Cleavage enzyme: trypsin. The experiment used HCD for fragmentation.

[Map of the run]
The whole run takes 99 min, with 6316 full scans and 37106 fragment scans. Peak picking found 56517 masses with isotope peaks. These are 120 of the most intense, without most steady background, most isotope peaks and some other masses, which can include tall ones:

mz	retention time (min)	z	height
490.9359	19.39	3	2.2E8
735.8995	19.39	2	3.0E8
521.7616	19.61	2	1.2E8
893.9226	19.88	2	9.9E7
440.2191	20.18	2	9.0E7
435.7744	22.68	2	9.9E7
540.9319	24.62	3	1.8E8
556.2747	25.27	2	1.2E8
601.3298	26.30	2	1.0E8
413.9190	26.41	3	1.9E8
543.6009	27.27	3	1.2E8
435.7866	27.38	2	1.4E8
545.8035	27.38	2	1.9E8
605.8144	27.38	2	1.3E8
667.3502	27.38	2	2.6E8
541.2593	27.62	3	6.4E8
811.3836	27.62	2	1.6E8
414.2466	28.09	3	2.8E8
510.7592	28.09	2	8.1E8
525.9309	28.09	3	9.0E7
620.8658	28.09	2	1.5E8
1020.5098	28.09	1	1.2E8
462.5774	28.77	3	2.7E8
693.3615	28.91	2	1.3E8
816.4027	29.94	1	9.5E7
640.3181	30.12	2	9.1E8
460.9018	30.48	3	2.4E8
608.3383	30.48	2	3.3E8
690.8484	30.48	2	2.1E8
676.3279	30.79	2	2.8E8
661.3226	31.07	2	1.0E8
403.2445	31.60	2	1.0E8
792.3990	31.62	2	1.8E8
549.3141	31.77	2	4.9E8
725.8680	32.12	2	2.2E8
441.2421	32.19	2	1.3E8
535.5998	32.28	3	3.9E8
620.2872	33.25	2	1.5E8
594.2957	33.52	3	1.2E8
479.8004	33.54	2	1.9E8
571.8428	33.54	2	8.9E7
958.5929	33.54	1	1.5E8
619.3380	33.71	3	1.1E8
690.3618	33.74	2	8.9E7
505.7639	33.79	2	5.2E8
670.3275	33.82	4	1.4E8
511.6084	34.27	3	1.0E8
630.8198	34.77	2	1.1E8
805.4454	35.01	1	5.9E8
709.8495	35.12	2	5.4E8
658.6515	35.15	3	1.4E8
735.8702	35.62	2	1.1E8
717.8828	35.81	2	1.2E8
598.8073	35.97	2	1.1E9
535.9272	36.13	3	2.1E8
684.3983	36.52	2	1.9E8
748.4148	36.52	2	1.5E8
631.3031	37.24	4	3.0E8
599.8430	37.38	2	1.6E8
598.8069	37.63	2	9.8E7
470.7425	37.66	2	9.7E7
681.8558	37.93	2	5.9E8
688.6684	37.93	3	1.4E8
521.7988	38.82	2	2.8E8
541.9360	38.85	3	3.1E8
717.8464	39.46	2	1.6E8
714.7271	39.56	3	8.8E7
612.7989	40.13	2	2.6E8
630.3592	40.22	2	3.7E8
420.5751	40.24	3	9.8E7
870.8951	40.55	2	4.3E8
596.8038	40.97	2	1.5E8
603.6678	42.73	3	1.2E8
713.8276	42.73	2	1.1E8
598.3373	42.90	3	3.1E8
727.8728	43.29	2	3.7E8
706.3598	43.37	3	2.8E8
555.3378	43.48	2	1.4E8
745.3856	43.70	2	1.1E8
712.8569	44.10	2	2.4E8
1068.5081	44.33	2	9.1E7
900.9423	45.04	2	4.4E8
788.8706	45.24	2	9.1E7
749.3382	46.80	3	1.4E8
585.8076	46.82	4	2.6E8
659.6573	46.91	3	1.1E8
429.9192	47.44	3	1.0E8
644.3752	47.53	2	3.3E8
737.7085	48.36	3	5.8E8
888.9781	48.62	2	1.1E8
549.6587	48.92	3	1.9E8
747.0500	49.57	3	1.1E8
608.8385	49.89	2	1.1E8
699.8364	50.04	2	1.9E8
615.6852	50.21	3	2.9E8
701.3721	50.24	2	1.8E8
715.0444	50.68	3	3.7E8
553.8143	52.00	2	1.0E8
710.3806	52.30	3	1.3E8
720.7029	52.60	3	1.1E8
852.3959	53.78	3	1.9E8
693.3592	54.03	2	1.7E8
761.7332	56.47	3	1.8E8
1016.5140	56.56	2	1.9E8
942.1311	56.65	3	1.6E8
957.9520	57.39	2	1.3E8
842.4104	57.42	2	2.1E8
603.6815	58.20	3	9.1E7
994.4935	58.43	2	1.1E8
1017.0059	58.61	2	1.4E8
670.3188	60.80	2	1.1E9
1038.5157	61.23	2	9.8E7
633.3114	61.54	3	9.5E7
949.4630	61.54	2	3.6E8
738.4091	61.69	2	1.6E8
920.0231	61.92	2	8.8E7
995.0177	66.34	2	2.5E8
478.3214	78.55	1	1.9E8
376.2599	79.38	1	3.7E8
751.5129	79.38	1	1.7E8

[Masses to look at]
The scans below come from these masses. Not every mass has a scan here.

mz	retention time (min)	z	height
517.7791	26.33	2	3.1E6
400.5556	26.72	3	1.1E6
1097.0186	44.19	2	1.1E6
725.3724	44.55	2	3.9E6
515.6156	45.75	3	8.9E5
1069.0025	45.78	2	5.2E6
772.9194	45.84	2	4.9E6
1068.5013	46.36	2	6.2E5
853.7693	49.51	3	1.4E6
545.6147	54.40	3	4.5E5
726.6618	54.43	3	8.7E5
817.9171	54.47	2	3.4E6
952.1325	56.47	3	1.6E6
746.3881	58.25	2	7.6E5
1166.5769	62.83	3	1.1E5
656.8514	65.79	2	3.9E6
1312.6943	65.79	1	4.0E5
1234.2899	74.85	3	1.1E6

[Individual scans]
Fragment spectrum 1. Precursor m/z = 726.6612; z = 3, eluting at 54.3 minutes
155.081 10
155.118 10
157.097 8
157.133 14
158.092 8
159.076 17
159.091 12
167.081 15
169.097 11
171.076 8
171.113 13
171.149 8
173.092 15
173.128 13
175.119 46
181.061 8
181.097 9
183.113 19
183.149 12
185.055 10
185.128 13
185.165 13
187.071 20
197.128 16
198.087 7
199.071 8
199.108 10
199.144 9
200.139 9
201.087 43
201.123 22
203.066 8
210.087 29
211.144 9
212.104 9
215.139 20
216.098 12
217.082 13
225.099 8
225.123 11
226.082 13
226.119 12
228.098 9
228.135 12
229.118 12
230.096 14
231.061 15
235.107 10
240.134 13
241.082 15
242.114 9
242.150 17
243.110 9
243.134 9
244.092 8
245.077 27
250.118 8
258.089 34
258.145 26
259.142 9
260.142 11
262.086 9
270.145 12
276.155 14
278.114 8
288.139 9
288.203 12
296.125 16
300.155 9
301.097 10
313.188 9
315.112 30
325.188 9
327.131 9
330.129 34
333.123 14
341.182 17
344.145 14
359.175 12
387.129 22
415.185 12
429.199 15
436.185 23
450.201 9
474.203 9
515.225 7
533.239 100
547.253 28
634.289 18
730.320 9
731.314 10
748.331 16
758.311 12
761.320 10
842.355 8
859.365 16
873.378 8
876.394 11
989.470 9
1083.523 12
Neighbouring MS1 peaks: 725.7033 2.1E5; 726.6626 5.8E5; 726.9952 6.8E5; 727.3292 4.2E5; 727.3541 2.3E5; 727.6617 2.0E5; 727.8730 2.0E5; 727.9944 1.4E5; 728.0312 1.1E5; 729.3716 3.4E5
Ions assigned: 276.155 (y2) | 436.185 (y3) | 533.239 (y4) | 634.289 (y5) | 748.331 (y6) | 876.394 (y7) | 989.470 (y8) | 159.076 (b2) | 333.123 (b3) | 761.320 (b7) | 258.145 (y2-18) | 210.087 (y3-17^2) | 515.225 (y4-18) | 730.320 (y6-18) | 731.314 (y6-17) | 859.365 (y7-17) | 315.112 (b3-18) | 300.155 (int LAD) | 330.129 (int AEE) | 344.145 (int DEV) | 359.175 (int C(+71.04)LA) | 415.185 (int ADEV) | 429.199 (int LADE) | 474.203 (int C(+71.04)LAD)
Match: ASC(+71.04)LADEVAEEIQNTPC(+57.02)EK
Confidence: fair
Other contenders: -

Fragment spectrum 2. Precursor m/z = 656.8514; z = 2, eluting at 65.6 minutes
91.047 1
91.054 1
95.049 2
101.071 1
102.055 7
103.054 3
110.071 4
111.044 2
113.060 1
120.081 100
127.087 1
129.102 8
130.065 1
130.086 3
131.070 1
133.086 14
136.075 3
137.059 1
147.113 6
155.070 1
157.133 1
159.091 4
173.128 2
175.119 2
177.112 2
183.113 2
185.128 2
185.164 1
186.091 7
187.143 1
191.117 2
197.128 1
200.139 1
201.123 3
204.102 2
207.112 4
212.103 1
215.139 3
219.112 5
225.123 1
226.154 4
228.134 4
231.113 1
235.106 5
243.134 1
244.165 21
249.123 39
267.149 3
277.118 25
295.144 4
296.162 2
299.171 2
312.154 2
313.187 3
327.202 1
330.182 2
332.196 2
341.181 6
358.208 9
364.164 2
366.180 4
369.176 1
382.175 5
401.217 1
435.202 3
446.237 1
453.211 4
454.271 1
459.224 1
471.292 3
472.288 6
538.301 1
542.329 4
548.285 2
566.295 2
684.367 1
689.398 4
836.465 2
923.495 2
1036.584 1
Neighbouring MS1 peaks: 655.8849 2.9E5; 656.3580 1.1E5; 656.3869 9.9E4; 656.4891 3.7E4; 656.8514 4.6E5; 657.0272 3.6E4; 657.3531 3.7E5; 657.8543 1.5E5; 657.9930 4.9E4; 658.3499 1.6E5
Ions assigned: 147.113 (y1) | 244.165 (y2) | 358.208 (y3) | 471.292 (y4) | 542.329 (y5) | 689.398 (y6) | 836.465 (y7) | 923.495 (y8) | 1036.584 (y9) | 277.118 (b2) | 129.102 (y1-18) | 130.086 (y1-17) | 226.154 (y2-18) | 341.181 (y3-17) | 459.224 (b4-18) | 249.123 (a2) | 157.133 (int AL-28) | 173.128 (int LS-28) | 183.113 (int LS-18) | 185.128 (int AL) | 191.117 (int FA-28) | 200.139 (int LN-28) | 201.123 (int LS) | 207.112 (int SF-28) | 212.103 (int NP) | 215.139 (int EL-28) | 219.112 (int FA) | 225.123 (int EL-18) | 228.134 (int LN) | 235.106 (int SF) | 243.134 (int EL) | 267.149 (int FF-28) | 295.144 (int FF) | 299.171 (int ALN) | 332.196 (int FAL) | 364.164 (int SFF-18) | 366.180 (int FFA) | 382.175 (int SFF) | 446.237 (int FALN) | 453.211 (int SFFA) | 102.055 (Imm-E) | 120.081 (Imm-F)
Match: FELSFFALNPK
Confidence: firm
Other contenders: -

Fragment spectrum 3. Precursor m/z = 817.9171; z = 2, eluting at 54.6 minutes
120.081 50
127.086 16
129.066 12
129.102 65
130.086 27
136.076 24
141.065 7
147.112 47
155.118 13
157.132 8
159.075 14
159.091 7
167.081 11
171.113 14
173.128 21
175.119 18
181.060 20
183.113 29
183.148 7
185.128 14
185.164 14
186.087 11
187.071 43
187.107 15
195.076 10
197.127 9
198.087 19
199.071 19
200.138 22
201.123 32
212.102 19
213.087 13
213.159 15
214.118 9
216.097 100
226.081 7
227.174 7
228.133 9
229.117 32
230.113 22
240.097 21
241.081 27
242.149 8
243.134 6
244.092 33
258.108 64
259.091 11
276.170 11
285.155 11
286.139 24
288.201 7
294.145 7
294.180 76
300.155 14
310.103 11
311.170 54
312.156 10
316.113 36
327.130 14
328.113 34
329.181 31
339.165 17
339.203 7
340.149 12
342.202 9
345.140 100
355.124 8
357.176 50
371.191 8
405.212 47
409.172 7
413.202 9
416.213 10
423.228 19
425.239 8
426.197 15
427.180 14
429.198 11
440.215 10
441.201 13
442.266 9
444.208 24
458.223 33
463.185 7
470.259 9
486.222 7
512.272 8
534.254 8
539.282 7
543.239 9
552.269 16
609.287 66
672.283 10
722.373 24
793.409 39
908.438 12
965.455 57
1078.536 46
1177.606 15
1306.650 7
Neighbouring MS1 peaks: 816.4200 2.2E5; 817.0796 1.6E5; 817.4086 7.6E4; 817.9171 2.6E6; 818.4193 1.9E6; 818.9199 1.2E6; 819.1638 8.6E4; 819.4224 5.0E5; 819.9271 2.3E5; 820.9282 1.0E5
Ions assigned: 147.112 (y1) | 294.180 (y2) | 423.228 (y3) | 552.269 (y4) | 609.287 (y5) | 722.373 (y6) | 793.409 (y7) | 908.438 (y8) | 965.455 (y9) | 1078.536 (y10) | 1177.606 (y11) | 1306.650 (y12) | 201.123 (b2) | 329.181 (b3) | 458.223 (b4) | 129.102 (y1-18) | 130.086 (y1-17) | 276.170 (y2-18) | 405.212 (y3-18) | 534.254 (y4-18) | 183.113 (b2-18) | 311.170 (b3-18) | 312.156 (b3-17) | 440.215 (b4-18) | 441.201 (b4-17) | 539.282 (b5-18) | 173.128 (a2) | 242.149 (int ALG) | 244.092 (int GDA) | 286.139 (int LGD) | 300.155 (int DAL) | 316.113 (int GEE) | 327.130 (int SQE-18) | 339.165 (int QEV-18) | 342.202 (int EVL) | 345.140 (int SQE) | 357.176 (int QEV) | 371.191 (int ALGE) | 429.198 (int LGEE) | 444.208 (int SQEV) | 463.185 (int GEEF) | 470.259 (int QEVL) | 120.081 (Imm-F)
Match: ISQEVLGDALGEEFK
Confidence: tentative
Other contenders: ISQEVIGDALGEEFK [tentative]

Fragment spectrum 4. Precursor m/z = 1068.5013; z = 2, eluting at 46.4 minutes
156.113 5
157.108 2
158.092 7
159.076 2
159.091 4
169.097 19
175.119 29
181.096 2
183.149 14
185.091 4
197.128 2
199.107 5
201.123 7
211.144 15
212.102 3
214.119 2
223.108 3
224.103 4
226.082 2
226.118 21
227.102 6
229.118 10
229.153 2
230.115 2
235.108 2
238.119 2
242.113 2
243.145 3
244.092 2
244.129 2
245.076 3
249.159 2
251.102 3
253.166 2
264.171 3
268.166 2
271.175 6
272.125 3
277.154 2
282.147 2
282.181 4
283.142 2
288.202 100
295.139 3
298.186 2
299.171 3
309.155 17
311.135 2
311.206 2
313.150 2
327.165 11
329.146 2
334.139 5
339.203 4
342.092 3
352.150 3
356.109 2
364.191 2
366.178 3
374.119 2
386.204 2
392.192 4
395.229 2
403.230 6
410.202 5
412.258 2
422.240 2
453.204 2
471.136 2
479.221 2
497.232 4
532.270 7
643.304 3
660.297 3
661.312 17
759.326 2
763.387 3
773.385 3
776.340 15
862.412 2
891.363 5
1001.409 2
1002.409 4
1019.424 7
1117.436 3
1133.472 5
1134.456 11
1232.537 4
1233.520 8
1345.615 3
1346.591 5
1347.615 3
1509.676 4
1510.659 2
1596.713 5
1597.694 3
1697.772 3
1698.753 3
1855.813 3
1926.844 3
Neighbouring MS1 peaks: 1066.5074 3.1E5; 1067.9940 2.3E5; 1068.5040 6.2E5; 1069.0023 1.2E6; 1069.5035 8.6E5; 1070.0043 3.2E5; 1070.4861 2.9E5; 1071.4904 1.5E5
Ions assigned: 175.119 (y1) | 288.202 (y2) | 403.230 (y3) | 532.270 (y4) | 661.312 (y5) | 776.340 (y6) | 891.363 (y7) | 1019.424 (y8) | 1133.472 (y9) | 1232.537 (y10) | 1345.615 (y11) | 211.144 (b2) | 282.181 (b3) | 339.203 (b4) | 157.108 (y1-18) | 158.092 (y1-17) | 271.175 (y2-17) | 386.204 (y3-17) | 643.304 (y5-18) | 1001.409 (y8-18) | 1002.409 (y8-17) | 264.171 (b3-18) | 422.240 (b5-18) | 773.385 (b8-18) | 183.149 (a2) | 311.206 (a4) | 159.076 (int GT) | 169.097 (int PA) | 201.123 (int DL-28) | 212.102 (int AGT-18) | 214.119 (int VN) | 223.108 (int SY-28) | 226.118 (int PAG) | 229.118 (int DL) | 230.115 (int AGT) | 244.092 (int QD) | 245.076 (int DE) | 249.159 (int YL-28) | 251.102 (int SY) | 277.154 (int YL) | 327.165 (int PAGT) | 334.139 (int TSY-18) | 352.150 (int TSY) | 356.109 (int DEE-18) | 374.119 (int DEE)
Match: IPAGTTSYLVNQDDEEDLR
Confidence: tentative
Other contenders: LPAGTTSYLVNQDDEEDLR [tentative]

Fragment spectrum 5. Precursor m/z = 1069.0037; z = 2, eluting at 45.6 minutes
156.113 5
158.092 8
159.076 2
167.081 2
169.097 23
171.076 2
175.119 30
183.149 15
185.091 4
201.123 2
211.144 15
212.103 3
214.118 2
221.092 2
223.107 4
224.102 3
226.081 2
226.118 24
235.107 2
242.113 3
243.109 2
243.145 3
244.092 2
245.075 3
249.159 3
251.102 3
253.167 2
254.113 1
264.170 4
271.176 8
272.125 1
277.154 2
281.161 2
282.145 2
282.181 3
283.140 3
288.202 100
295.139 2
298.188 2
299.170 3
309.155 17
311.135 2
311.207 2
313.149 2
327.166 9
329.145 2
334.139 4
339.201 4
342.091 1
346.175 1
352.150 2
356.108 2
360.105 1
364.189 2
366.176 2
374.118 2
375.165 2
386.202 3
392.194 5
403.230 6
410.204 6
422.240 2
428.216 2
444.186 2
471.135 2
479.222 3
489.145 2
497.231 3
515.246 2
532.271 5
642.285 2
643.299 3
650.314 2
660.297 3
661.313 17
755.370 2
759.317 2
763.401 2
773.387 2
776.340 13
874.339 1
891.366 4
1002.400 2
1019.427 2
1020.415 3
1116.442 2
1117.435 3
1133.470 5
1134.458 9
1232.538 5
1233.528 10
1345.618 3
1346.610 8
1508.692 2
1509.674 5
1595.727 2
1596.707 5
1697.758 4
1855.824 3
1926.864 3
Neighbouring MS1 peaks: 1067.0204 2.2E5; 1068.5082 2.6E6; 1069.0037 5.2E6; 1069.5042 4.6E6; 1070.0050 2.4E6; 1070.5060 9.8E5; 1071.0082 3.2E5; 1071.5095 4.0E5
Ions assigned: 175.119 (y1) | 288.202 (y2) | 403.230 (y3) | 532.271 (y4) | 661.313 (y5) | 776.340 (y6) | 891.366 (y7) | 1019.427 (y8) | 1134.458 (y9) | 1233.528 (y10) | 1346.610 (y11) | 1509.674 (y12) | 1596.707 (y13) | 1697.758 (y14) | 1855.824 (y16) | 1926.864 (y17) | 211.144 (b2) | 282.181 (b3) | 339.201 (b4) | 158.092 (y1-17) | 271.176 (y2-17) | 386.202 (y3-17) | 515.246 (y4-17) | 643.299 (y5-18) | 759.317 (y6-17) | 874.339 (y7-17) | 1002.400 (y8-17) | 1116.442 (y9-18) | 1117.435 (y9-17) | 264.170 (b3-18) | 422.240 (b5-18) | 773.387 (b8-18) | 183.149 (a2) | 311.207 (a4) | 159.076 (int GT) | 169.097 (int PA) | 223.107 (int SY-28) | 226.118 (int PAG) | 244.092 (int N(+0.98)Q) | 245.075 (int DE) | 249.159 (int YL-28) | 251.102 (int SY) | 277.154 (int YL) | 327.166 (int PAGT) | 334.139 (int TSY-18) | 342.091 (int DDE-18) | 346.175 (int SYL-18) | 352.150 (int TSY) | 356.108 (int DEE-18) | 360.105 (int DDE) | 364.189 (int SYL) | 374.118 (int DEE) | 428.216 (int PAGTT) | 489.145 (int DDEE)
Match: IPAGTTSYLVN(+0.98)QDDEEDLR
Confidence: tentative
Other contenders: IPAGTTSYLVNQ(+0.98)DDEEDLR [speculative]; LPAGTTSYLVNQ(+0.98)DDEEDLR [speculative]

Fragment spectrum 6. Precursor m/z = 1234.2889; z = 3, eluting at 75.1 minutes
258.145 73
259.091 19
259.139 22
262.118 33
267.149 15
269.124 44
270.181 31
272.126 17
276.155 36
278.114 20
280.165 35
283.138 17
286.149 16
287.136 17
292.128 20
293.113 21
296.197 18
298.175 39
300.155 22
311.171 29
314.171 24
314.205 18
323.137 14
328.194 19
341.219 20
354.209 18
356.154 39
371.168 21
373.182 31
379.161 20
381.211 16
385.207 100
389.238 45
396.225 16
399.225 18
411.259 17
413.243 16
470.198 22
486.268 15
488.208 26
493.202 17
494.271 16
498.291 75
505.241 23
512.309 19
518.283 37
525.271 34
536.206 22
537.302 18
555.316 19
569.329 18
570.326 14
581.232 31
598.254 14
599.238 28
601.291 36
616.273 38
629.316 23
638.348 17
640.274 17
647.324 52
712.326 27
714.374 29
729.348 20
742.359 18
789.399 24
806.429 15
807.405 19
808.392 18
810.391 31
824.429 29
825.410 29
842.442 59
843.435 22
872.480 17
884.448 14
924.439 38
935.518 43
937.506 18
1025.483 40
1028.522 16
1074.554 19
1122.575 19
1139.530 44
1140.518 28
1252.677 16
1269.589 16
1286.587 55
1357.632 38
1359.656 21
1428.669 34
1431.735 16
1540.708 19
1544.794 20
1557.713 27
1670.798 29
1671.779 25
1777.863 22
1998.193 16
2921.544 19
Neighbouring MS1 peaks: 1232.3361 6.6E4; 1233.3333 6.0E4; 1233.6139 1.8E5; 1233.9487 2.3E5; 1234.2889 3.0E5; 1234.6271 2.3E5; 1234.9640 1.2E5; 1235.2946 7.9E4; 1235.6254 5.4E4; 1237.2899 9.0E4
Ions assigned: 276.155 (y2) | 389.238 (y3) | 518.283 (y4) | 647.324 (y5) | 810.391 (y6) | 924.439 (b9) | 258.145 (y2-18) | 629.316 (y5-18) | 1671.779 (y29-18^2)
Match: LPAGSQNQQSILSEFNKNILEASFNTGYEEIEK with an M+2 precursor
Confidence: tentative
Other contenders: -

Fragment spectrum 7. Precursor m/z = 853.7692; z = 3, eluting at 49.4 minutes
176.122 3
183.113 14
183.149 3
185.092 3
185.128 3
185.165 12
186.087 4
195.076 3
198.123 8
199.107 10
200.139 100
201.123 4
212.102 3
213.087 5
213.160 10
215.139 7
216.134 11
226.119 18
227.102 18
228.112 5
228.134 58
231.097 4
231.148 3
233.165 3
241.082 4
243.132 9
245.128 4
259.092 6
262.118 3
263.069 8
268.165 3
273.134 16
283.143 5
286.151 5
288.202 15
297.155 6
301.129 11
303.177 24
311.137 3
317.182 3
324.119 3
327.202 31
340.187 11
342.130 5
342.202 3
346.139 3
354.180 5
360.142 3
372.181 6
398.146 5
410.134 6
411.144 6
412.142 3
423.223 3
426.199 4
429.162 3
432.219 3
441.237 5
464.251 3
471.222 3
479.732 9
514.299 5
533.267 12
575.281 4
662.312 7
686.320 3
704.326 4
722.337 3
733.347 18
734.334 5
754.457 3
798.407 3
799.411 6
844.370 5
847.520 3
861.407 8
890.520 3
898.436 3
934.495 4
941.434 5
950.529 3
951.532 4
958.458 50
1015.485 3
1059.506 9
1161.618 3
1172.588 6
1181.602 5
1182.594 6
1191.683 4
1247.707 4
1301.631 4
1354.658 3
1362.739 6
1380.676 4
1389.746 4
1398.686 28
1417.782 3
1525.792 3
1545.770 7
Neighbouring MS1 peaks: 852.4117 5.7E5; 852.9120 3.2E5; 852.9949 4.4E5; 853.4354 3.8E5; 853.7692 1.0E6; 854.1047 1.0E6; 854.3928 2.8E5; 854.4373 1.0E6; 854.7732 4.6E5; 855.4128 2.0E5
Ions assigned: 303.177 (y2) | 432.219 (y3) | 533.267 (y4) | 662.312 (y5) | 733.347 (y6) | 861.407 (y7) | 958.458 (y8) | 479.732 (y8^2) | 1059.506 (y9) | 1172.588 (y10) | 1301.631 (y11) | 1398.686 (y12) | 228.134 (b2) | 327.202 (b3) | 1161.618 (b10) | 286.151 (y2-17) | 941.434 (y8-17) | 471.222 (y8-17^2) | 1380.676 (y12-18) | 200.139 (a2) | 185.165 (int IV-28) | 198.123 (int PQ-28) | 199.107 (int TP) | 213.087 (int ET-18) | 213.160 (int IV) | 215.139 (int LT) | 216.134 (int SK) | 226.119 (int PQ) | 227.102 (int PE) | 231.097 (int ET) | 241.082 (int EE-18) | 243.132 (int IE) | 245.128 (int FP) | 259.092 (int EE) | 297.155 (int PQA) | 317.182 (int TSK) | 340.187 (int PEL) | 342.130 (int EET-18) | 342.202 (int VIE) | 360.142 (int EET) | 426.199 (int PQAE) | 441.237 (int PELT) | 464.251 (int TSKF)
Match: NIVIEETSKFPELTPQAETEQR
Confidence: firm
Other contenders: -

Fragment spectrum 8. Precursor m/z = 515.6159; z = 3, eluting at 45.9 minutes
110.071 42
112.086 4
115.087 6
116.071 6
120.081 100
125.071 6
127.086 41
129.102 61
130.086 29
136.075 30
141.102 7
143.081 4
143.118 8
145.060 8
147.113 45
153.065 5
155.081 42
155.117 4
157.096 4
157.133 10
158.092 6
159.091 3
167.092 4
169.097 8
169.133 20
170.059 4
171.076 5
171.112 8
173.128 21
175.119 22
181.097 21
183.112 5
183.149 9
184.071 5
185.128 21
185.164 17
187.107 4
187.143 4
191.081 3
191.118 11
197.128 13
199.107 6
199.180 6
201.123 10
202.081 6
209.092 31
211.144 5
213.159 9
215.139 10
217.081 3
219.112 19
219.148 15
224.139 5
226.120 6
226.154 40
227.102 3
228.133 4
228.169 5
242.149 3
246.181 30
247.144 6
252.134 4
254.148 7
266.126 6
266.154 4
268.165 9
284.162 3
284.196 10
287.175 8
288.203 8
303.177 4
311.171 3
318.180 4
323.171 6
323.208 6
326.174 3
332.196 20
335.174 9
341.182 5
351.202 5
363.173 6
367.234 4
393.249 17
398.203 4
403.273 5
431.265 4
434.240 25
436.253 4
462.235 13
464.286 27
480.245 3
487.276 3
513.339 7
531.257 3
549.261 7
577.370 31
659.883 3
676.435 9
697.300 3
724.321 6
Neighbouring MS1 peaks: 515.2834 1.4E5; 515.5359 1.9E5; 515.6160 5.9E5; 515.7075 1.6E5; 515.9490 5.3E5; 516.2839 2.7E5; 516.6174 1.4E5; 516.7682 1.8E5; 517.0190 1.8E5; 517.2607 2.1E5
Ions assigned: 147.113 (y1) | 246.181 (y2) | 393.249 (y3) | 197.128 (y3^2) | 464.286 (y4) | 577.370 (y5) | 676.435 (y6) | 227.102 (b2) | 480.245 (b5) | 129.102 (y1-18) | 130.086 (y1-17) | 228.169 (y2-18) | 209.092 (b2-18) | 462.235 (b5-18) | 549.261 (b6-18) | 199.107 (a2) | 184.071 (int SGG-18) | 202.081 (int SGG) | 252.134 (int PGP) | 254.148 (int GPV) | 284.162 (int PVS) | 284.196 (int VIA) | 318.180 (int AFV) | 332.196 (int IAF) | 341.182 (int GPVS) | 351.202 (int PGPV) | 398.203 (int PVSGG) | 431.265 (int VIAF) | 120.081 (Imm-F)
Match: EPGPVSGGSTVIAFVK
Confidence: firm
Other contenders: -

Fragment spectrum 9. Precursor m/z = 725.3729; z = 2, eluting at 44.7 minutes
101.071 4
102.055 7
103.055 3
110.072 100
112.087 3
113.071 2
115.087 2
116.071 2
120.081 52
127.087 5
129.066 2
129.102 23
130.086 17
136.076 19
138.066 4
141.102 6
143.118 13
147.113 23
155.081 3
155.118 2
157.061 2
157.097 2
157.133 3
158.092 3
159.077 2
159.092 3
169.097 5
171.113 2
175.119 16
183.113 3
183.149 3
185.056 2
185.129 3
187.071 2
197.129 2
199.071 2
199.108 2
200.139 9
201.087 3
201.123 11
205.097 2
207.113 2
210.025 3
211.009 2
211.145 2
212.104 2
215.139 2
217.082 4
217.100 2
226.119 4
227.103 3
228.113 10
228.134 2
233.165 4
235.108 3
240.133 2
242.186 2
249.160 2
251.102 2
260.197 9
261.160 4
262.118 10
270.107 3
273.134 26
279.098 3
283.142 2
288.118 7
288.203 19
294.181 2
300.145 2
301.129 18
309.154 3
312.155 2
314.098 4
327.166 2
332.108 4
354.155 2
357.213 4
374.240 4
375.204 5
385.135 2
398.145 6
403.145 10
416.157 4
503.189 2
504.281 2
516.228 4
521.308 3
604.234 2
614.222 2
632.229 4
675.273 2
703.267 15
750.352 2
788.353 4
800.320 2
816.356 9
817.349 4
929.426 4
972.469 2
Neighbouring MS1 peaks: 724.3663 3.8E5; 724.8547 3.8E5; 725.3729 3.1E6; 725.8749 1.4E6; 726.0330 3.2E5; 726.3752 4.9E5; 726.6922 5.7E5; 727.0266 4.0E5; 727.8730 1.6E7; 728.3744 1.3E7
Ions assigned: 147.113 (y1) | 260.197 (y2) | 374.240 (y3) | 521.308 (y4) | 301.129 (b2) | 416.157 (b3) | 503.189 (b4) | 632.229 (b5) | 703.267 (b6) | 816.356 (b7) | 129.102 (y1-18) | 130.086 (y1-17) | 242.186 (y2-18) | 357.213 (y3-17) | 504.281 (y4-17) | 398.145 (b3-18) | 614.222 (b5-18) | 273.134 (a2) | 604.234 (a5) | 675.273 (a6) | 788.353 (a7) | 157.133 (int AI-28) | 185.129 (int AI) | 199.071 (int SE-18) | 200.139 (int NI-28) | 201.087 (int EA) | 217.082 (int SE) | 228.134 (int NI) | 233.165 (int LF-28) | 251.102 (int YD-28) | 261.160 (int LF) | 262.118 (int FN) | 270.107 (int SEA-18) | 279.098 (int YD) | 288.118 (int SEA) | 314.098 (int DSE-18) | 332.108 (int DSE) | 375.204 (int LFN) | 403.145 (int DSEA) | 102.055 (Imm-E) | 110.072 (Imm-H) | 120.081 (Imm-F) | 136.076 (Imm-Y)
Match: HYDSEAILFNIK
Confidence: firm
Other contenders: -

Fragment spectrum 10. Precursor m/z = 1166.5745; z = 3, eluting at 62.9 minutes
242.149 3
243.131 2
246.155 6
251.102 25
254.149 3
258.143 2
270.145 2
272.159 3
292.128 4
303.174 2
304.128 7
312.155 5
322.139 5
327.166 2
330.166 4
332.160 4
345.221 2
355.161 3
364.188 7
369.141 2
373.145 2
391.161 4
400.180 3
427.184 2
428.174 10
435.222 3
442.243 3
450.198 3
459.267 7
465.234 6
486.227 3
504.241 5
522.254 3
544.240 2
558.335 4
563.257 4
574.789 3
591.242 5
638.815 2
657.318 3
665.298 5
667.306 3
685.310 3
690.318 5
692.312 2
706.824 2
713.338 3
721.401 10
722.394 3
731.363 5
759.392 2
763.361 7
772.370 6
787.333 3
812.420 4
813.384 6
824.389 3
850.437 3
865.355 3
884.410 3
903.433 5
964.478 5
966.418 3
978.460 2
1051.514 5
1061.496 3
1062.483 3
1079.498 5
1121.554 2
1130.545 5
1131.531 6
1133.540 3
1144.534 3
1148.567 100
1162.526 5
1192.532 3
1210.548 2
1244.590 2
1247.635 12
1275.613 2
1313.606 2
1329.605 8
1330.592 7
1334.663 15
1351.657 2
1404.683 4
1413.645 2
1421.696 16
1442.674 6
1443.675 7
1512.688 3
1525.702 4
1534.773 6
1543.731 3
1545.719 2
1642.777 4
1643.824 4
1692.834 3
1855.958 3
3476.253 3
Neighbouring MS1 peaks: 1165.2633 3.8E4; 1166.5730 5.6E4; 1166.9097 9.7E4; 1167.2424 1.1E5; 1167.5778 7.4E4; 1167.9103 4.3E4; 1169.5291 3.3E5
Ions assigned: 246.155 (y2) | 345.221 (y3) | 459.267 (y4) | 558.335 (y5) | 721.401 (y6) | 850.437 (y7) | 964.478 (y8) | 1051.514 (y9) | 1148.567 (y10) | 574.789 (y10^2) | 1247.635 (y11) | 1334.663 (y12) | 1421.696 (y13) | 1534.773 (y14) | 1692.834 (y16) | 251.102 (b2) | 364.188 (b3) | 465.234 (b4) | 522.254 (b5) | 685.310 (b6) | 813.384 (b7) | 884.410 (b8) | 1329.605 (b12) | 665.298 (b12^2) | 1442.674 (b13) | 1543.731 (b14) | 772.370 (b14^2) | 1642.777 (b15) | 903.433 (b16^2) | 442.243 (y4-17) | 1130.545 (y10-18) | 1131.531 (y10-17) | 1404.683 (y13-17) | 759.392 (y14-17^2) | 504.241 (b5-18) | 667.306 (b6-18) | 713.338 (b13-17^2) | 1525.702 (b14-18) | 763.361 (b14-18^2) | 657.318 (a6) | 254.149 (int ITG-18) | 272.159 (int ITG) | 292.128 (int YQ) | 304.128 (int TGY-18) | 312.155 (int DIT-18) | 322.139 (int TGY) | 330.166 (int DIT) | 428.174 (int PSNE) | 435.222 (int YITG) | 450.198 (int TGYQ) | 591.242 (int PSNEY) | 1443.675 (b13 13C)
Match: SYITGYQASKDDITVYSALSSVPSNEYVNVAR
Confidence: firm
Other contenders: -

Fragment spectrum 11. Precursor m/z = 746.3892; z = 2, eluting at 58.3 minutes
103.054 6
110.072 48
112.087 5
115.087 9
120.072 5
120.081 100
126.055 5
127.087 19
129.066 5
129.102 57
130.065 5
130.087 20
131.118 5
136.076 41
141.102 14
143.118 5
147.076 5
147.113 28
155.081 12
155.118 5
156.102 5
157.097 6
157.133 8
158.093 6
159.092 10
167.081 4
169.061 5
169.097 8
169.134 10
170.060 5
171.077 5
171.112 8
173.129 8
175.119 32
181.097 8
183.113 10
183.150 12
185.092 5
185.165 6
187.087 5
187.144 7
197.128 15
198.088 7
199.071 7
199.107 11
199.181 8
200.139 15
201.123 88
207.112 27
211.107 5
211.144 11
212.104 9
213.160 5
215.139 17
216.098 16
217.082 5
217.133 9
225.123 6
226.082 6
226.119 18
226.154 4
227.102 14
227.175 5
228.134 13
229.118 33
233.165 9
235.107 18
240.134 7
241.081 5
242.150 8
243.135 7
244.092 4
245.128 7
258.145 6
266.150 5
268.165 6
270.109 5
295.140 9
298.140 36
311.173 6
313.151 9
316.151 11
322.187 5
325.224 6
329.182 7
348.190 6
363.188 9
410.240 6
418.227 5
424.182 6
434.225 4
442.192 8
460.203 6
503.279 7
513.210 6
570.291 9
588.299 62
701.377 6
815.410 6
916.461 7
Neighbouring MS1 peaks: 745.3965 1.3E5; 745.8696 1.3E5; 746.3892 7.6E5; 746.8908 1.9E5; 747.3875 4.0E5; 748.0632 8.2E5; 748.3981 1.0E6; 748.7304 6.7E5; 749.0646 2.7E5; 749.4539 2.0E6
Ions assigned: 147.113 (y1) | 363.188 (y3) | 434.225 (y4) | 588.299 (y6) | 701.377 (y7) | 229.118 (b2) | 316.151 (b3) | 129.102 (y1-18) | 130.087 (y1-17) | 258.145 (y2-18) | 570.291 (y6-18) | 211.107 (b2-18) | 298.140 (b3-18) | 201.123 (a2) | 198.088 (int GAS-18) | 216.098 (int GAS) | 226.119 (int PGA) | 268.165 (int LPG) | 311.173 (int LTN-18) | 313.151 (int PGAS) | 329.182 (int LTN) | 348.190 (int ISF) | 442.192 (int PGASE) | 120.081 (Imm-F)
Match: DISFLTNLPGASEK
Confidence: tentative
Other contenders: DLSFLTNLPGASEK [tentative]

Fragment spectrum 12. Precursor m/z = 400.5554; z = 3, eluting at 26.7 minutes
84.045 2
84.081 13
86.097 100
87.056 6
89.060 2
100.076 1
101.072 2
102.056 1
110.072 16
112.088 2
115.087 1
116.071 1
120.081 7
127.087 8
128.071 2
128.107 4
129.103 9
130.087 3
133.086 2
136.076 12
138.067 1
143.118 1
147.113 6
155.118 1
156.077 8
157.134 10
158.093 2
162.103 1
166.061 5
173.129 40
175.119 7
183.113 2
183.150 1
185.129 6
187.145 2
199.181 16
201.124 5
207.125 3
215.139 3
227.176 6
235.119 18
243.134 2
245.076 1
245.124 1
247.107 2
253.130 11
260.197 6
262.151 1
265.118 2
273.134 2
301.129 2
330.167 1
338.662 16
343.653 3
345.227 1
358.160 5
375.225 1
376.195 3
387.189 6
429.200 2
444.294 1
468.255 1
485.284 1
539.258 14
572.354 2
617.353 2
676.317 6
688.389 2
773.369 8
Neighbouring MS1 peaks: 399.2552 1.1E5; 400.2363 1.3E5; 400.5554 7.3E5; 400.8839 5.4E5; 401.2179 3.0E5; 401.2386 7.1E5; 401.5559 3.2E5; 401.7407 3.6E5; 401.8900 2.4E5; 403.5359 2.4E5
Ions assigned: 175.119 (y1) | 262.151 (y2) | 376.195 (y3) | 539.258 (y4) | 676.317 (y5) | 338.662 (y5^2) | 773.369 (y6) | 387.189 (y6^2) | 201.124 (b2) | 158.093 (y1-17) | 245.124 (y2-17) | 183.113 (b2-18) | 173.129 (a2) | 199.181 (int LL-28) | 207.125 (int PH-28) | 227.176 (int LL) | 235.119 (int PH) | 273.134 (int HY-28) | 301.129 (int HY) | 86.097 (Imm-L/I) | 87.056 (Imm-N) | 110.072 (Imm-H) | 112.088 (Imm-R-17) | 136.076 (Imm-Y)
Match: SLLLPHYNSR
Confidence: tentative
Other contenders: SILLPHYNSR [tentative]

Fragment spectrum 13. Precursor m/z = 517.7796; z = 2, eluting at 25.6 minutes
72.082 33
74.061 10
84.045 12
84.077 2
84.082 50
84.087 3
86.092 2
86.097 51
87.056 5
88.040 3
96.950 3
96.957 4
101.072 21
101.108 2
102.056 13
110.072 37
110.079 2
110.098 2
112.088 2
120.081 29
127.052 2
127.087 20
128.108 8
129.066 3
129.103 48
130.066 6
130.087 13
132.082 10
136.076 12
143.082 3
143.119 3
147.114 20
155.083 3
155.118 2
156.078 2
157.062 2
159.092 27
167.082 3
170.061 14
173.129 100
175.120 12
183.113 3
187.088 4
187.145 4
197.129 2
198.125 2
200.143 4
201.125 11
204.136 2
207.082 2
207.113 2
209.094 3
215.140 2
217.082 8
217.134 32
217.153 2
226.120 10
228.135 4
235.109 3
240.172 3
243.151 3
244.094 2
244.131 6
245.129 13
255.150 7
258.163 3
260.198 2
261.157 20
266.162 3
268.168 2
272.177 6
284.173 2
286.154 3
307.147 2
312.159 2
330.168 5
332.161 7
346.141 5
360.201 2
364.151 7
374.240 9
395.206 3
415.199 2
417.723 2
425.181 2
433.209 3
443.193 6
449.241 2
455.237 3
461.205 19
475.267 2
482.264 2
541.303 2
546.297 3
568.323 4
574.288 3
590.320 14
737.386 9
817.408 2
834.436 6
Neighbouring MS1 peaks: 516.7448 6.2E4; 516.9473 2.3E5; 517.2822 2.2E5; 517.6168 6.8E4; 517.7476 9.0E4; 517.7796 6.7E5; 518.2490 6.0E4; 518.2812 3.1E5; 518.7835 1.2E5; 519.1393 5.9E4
Ions assigned: 147.114 (y1) | 260.198 (y2) | 374.240 (y3) | 590.320 (y5) | 737.386 (y6) | 834.436 (y7) | 417.723 (y7^2) | 201.125 (b2) | 129.103 (y1-18) | 130.087 (y1-17) | 817.408 (y7-17) | 183.113 (b2-18) | 74.061 (a1) | 173.129 (a2) | 332.161 (int PFS) | 346.141 (int FSE-18) | 364.151 (int FSE) | 461.205 (int PFSE) | 72.082 (Imm-V) | 84.045 (Imm-E-18) | 84.082 (Imm-K-17) | 86.097 (Imm-L/I) | 87.056 (Imm-N) | 101.108 (Imm-K) | 102.056 (Imm-E) | 120.081 (Imm-F)
Match: TVPFSENLK
Confidence: fair
Other contenders: -

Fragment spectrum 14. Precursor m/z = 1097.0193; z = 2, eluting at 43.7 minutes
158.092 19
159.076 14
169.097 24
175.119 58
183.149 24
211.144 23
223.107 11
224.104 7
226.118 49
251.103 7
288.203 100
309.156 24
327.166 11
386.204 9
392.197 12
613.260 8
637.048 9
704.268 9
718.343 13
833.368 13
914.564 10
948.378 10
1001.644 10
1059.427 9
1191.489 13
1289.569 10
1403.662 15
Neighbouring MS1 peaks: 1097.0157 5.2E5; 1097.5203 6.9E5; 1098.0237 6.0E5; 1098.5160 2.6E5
Ions assigned: 175.119 (y1) | 288.203 (y2) | 718.343 (y5) | 833.368 (y6) | 948.378 (y7) | 1289.569 (y10) | 211.144 (b2) | 158.092 (y1-17) | 386.204 (y3-17) | 1059.427 (y8-17) | 183.149 (a2) | 159.076 (int GT) | 169.097 (int PA) | 223.107 (int SY-28) | 226.118 (int PAG) | 251.103 (int SY) | 327.166 (int PAGT)
Match: IPAGTTSYLVNQDDEE(+57.02)DLR
Confidence: speculative
Other contenders: IPAGTTSYLVNQDDE(+57.02)EDLR [speculative]; LPAGTTSYLVNQDDE(+57.02)EDLR [speculative]; IPAGTTSYLVNQDDEED(+57.02)LR [speculative]

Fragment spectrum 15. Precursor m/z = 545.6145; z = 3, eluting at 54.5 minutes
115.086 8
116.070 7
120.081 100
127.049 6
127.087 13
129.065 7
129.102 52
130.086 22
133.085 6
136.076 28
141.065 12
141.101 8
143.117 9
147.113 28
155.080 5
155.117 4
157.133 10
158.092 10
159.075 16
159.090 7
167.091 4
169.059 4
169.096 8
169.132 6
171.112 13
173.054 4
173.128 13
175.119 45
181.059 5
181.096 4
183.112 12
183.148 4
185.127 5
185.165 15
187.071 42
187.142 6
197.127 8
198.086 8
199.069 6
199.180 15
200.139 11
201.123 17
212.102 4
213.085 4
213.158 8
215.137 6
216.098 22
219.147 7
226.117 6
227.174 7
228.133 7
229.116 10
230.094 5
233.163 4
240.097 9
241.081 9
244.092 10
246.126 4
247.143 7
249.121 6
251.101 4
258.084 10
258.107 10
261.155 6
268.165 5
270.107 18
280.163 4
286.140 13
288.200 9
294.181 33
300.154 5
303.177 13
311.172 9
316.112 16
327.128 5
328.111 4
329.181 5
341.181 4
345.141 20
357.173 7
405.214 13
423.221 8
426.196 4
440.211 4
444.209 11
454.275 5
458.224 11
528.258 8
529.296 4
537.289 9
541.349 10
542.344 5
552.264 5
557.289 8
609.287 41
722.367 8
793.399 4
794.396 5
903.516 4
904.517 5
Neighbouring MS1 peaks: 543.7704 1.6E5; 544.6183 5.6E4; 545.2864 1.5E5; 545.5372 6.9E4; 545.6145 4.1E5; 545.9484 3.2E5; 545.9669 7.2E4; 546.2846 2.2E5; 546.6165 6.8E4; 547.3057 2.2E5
Ions assigned: 147.113 (y1) | 294.181 (y2) | 423.221 (y3) | 552.264 (y4) | 609.287 (y5) | 722.367 (y6) | 793.399 (y7) | 201.123 (b2) | 329.181 (b3) | 458.224 (b4) | 557.289 (b5) | 129.102 (y1-18) | 130.086 (y1-17) | 405.214 (y3-18) | 183.112 (b2-18) | 311.172 (b3-18) | 440.211 (b4-18) | 173.128 (a2) | 529.296 (a5) | 244.092 (int GDA) | 286.140 (int LGD) | 300.154 (int DAL) | 316.112 (int GEE) | 327.128 (int SQE-18) | 345.141 (int SQE) | 357.173 (int QEV) | 444.209 (int SQEV) | 120.081 (Imm-F)
Match: ISQEVLGDALGEEFK
Confidence: tentative
Other contenders: ISQEVIGDALGEEFK [tentative]

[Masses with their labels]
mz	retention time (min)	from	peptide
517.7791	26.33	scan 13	TVPFSENLK (uncertain)
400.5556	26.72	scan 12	SLLLPHYNSR (I or L uncertain)
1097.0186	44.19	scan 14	IPAGTTSYLVNQDDEE(+57.02)DLR (only a guess)
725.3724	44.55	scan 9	HYDSEAILFNIK
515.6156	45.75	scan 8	EPGPVSGGSTVIAFVK
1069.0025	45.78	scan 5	IPAGTTSYLVN(+0.98)QDDEEDLR (site uncertain)
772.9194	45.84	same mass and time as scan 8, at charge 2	EPGPVSGGSTVIAFVK
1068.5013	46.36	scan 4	IPAGTTSYLVNQDDEEDLR (I or L uncertain)
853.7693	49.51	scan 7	NIVIEETSKFPELTPQAETEQR
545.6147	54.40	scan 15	ISQEVLGDALGEEFK (I or L uncertain)
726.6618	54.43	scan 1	ASC(+71.04)LADEVAEEIQNTPC(+57.02)EK (uncertain)
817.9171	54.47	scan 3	ISQEVLGDALGEEFK (I or L uncertain)
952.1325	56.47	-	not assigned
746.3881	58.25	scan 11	DISFLTNLPGASEK (I or L uncertain)
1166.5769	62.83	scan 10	SYITGYQASKDDITVYSALSSVPSNEYVNVAR
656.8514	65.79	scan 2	FELSFFALNPK
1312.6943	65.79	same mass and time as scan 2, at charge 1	FELSFFALNPK
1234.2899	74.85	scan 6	LPAGSQNQQSILSEFNKNILEASFNTGYEEIEK with an M+2 precursor (only a guess)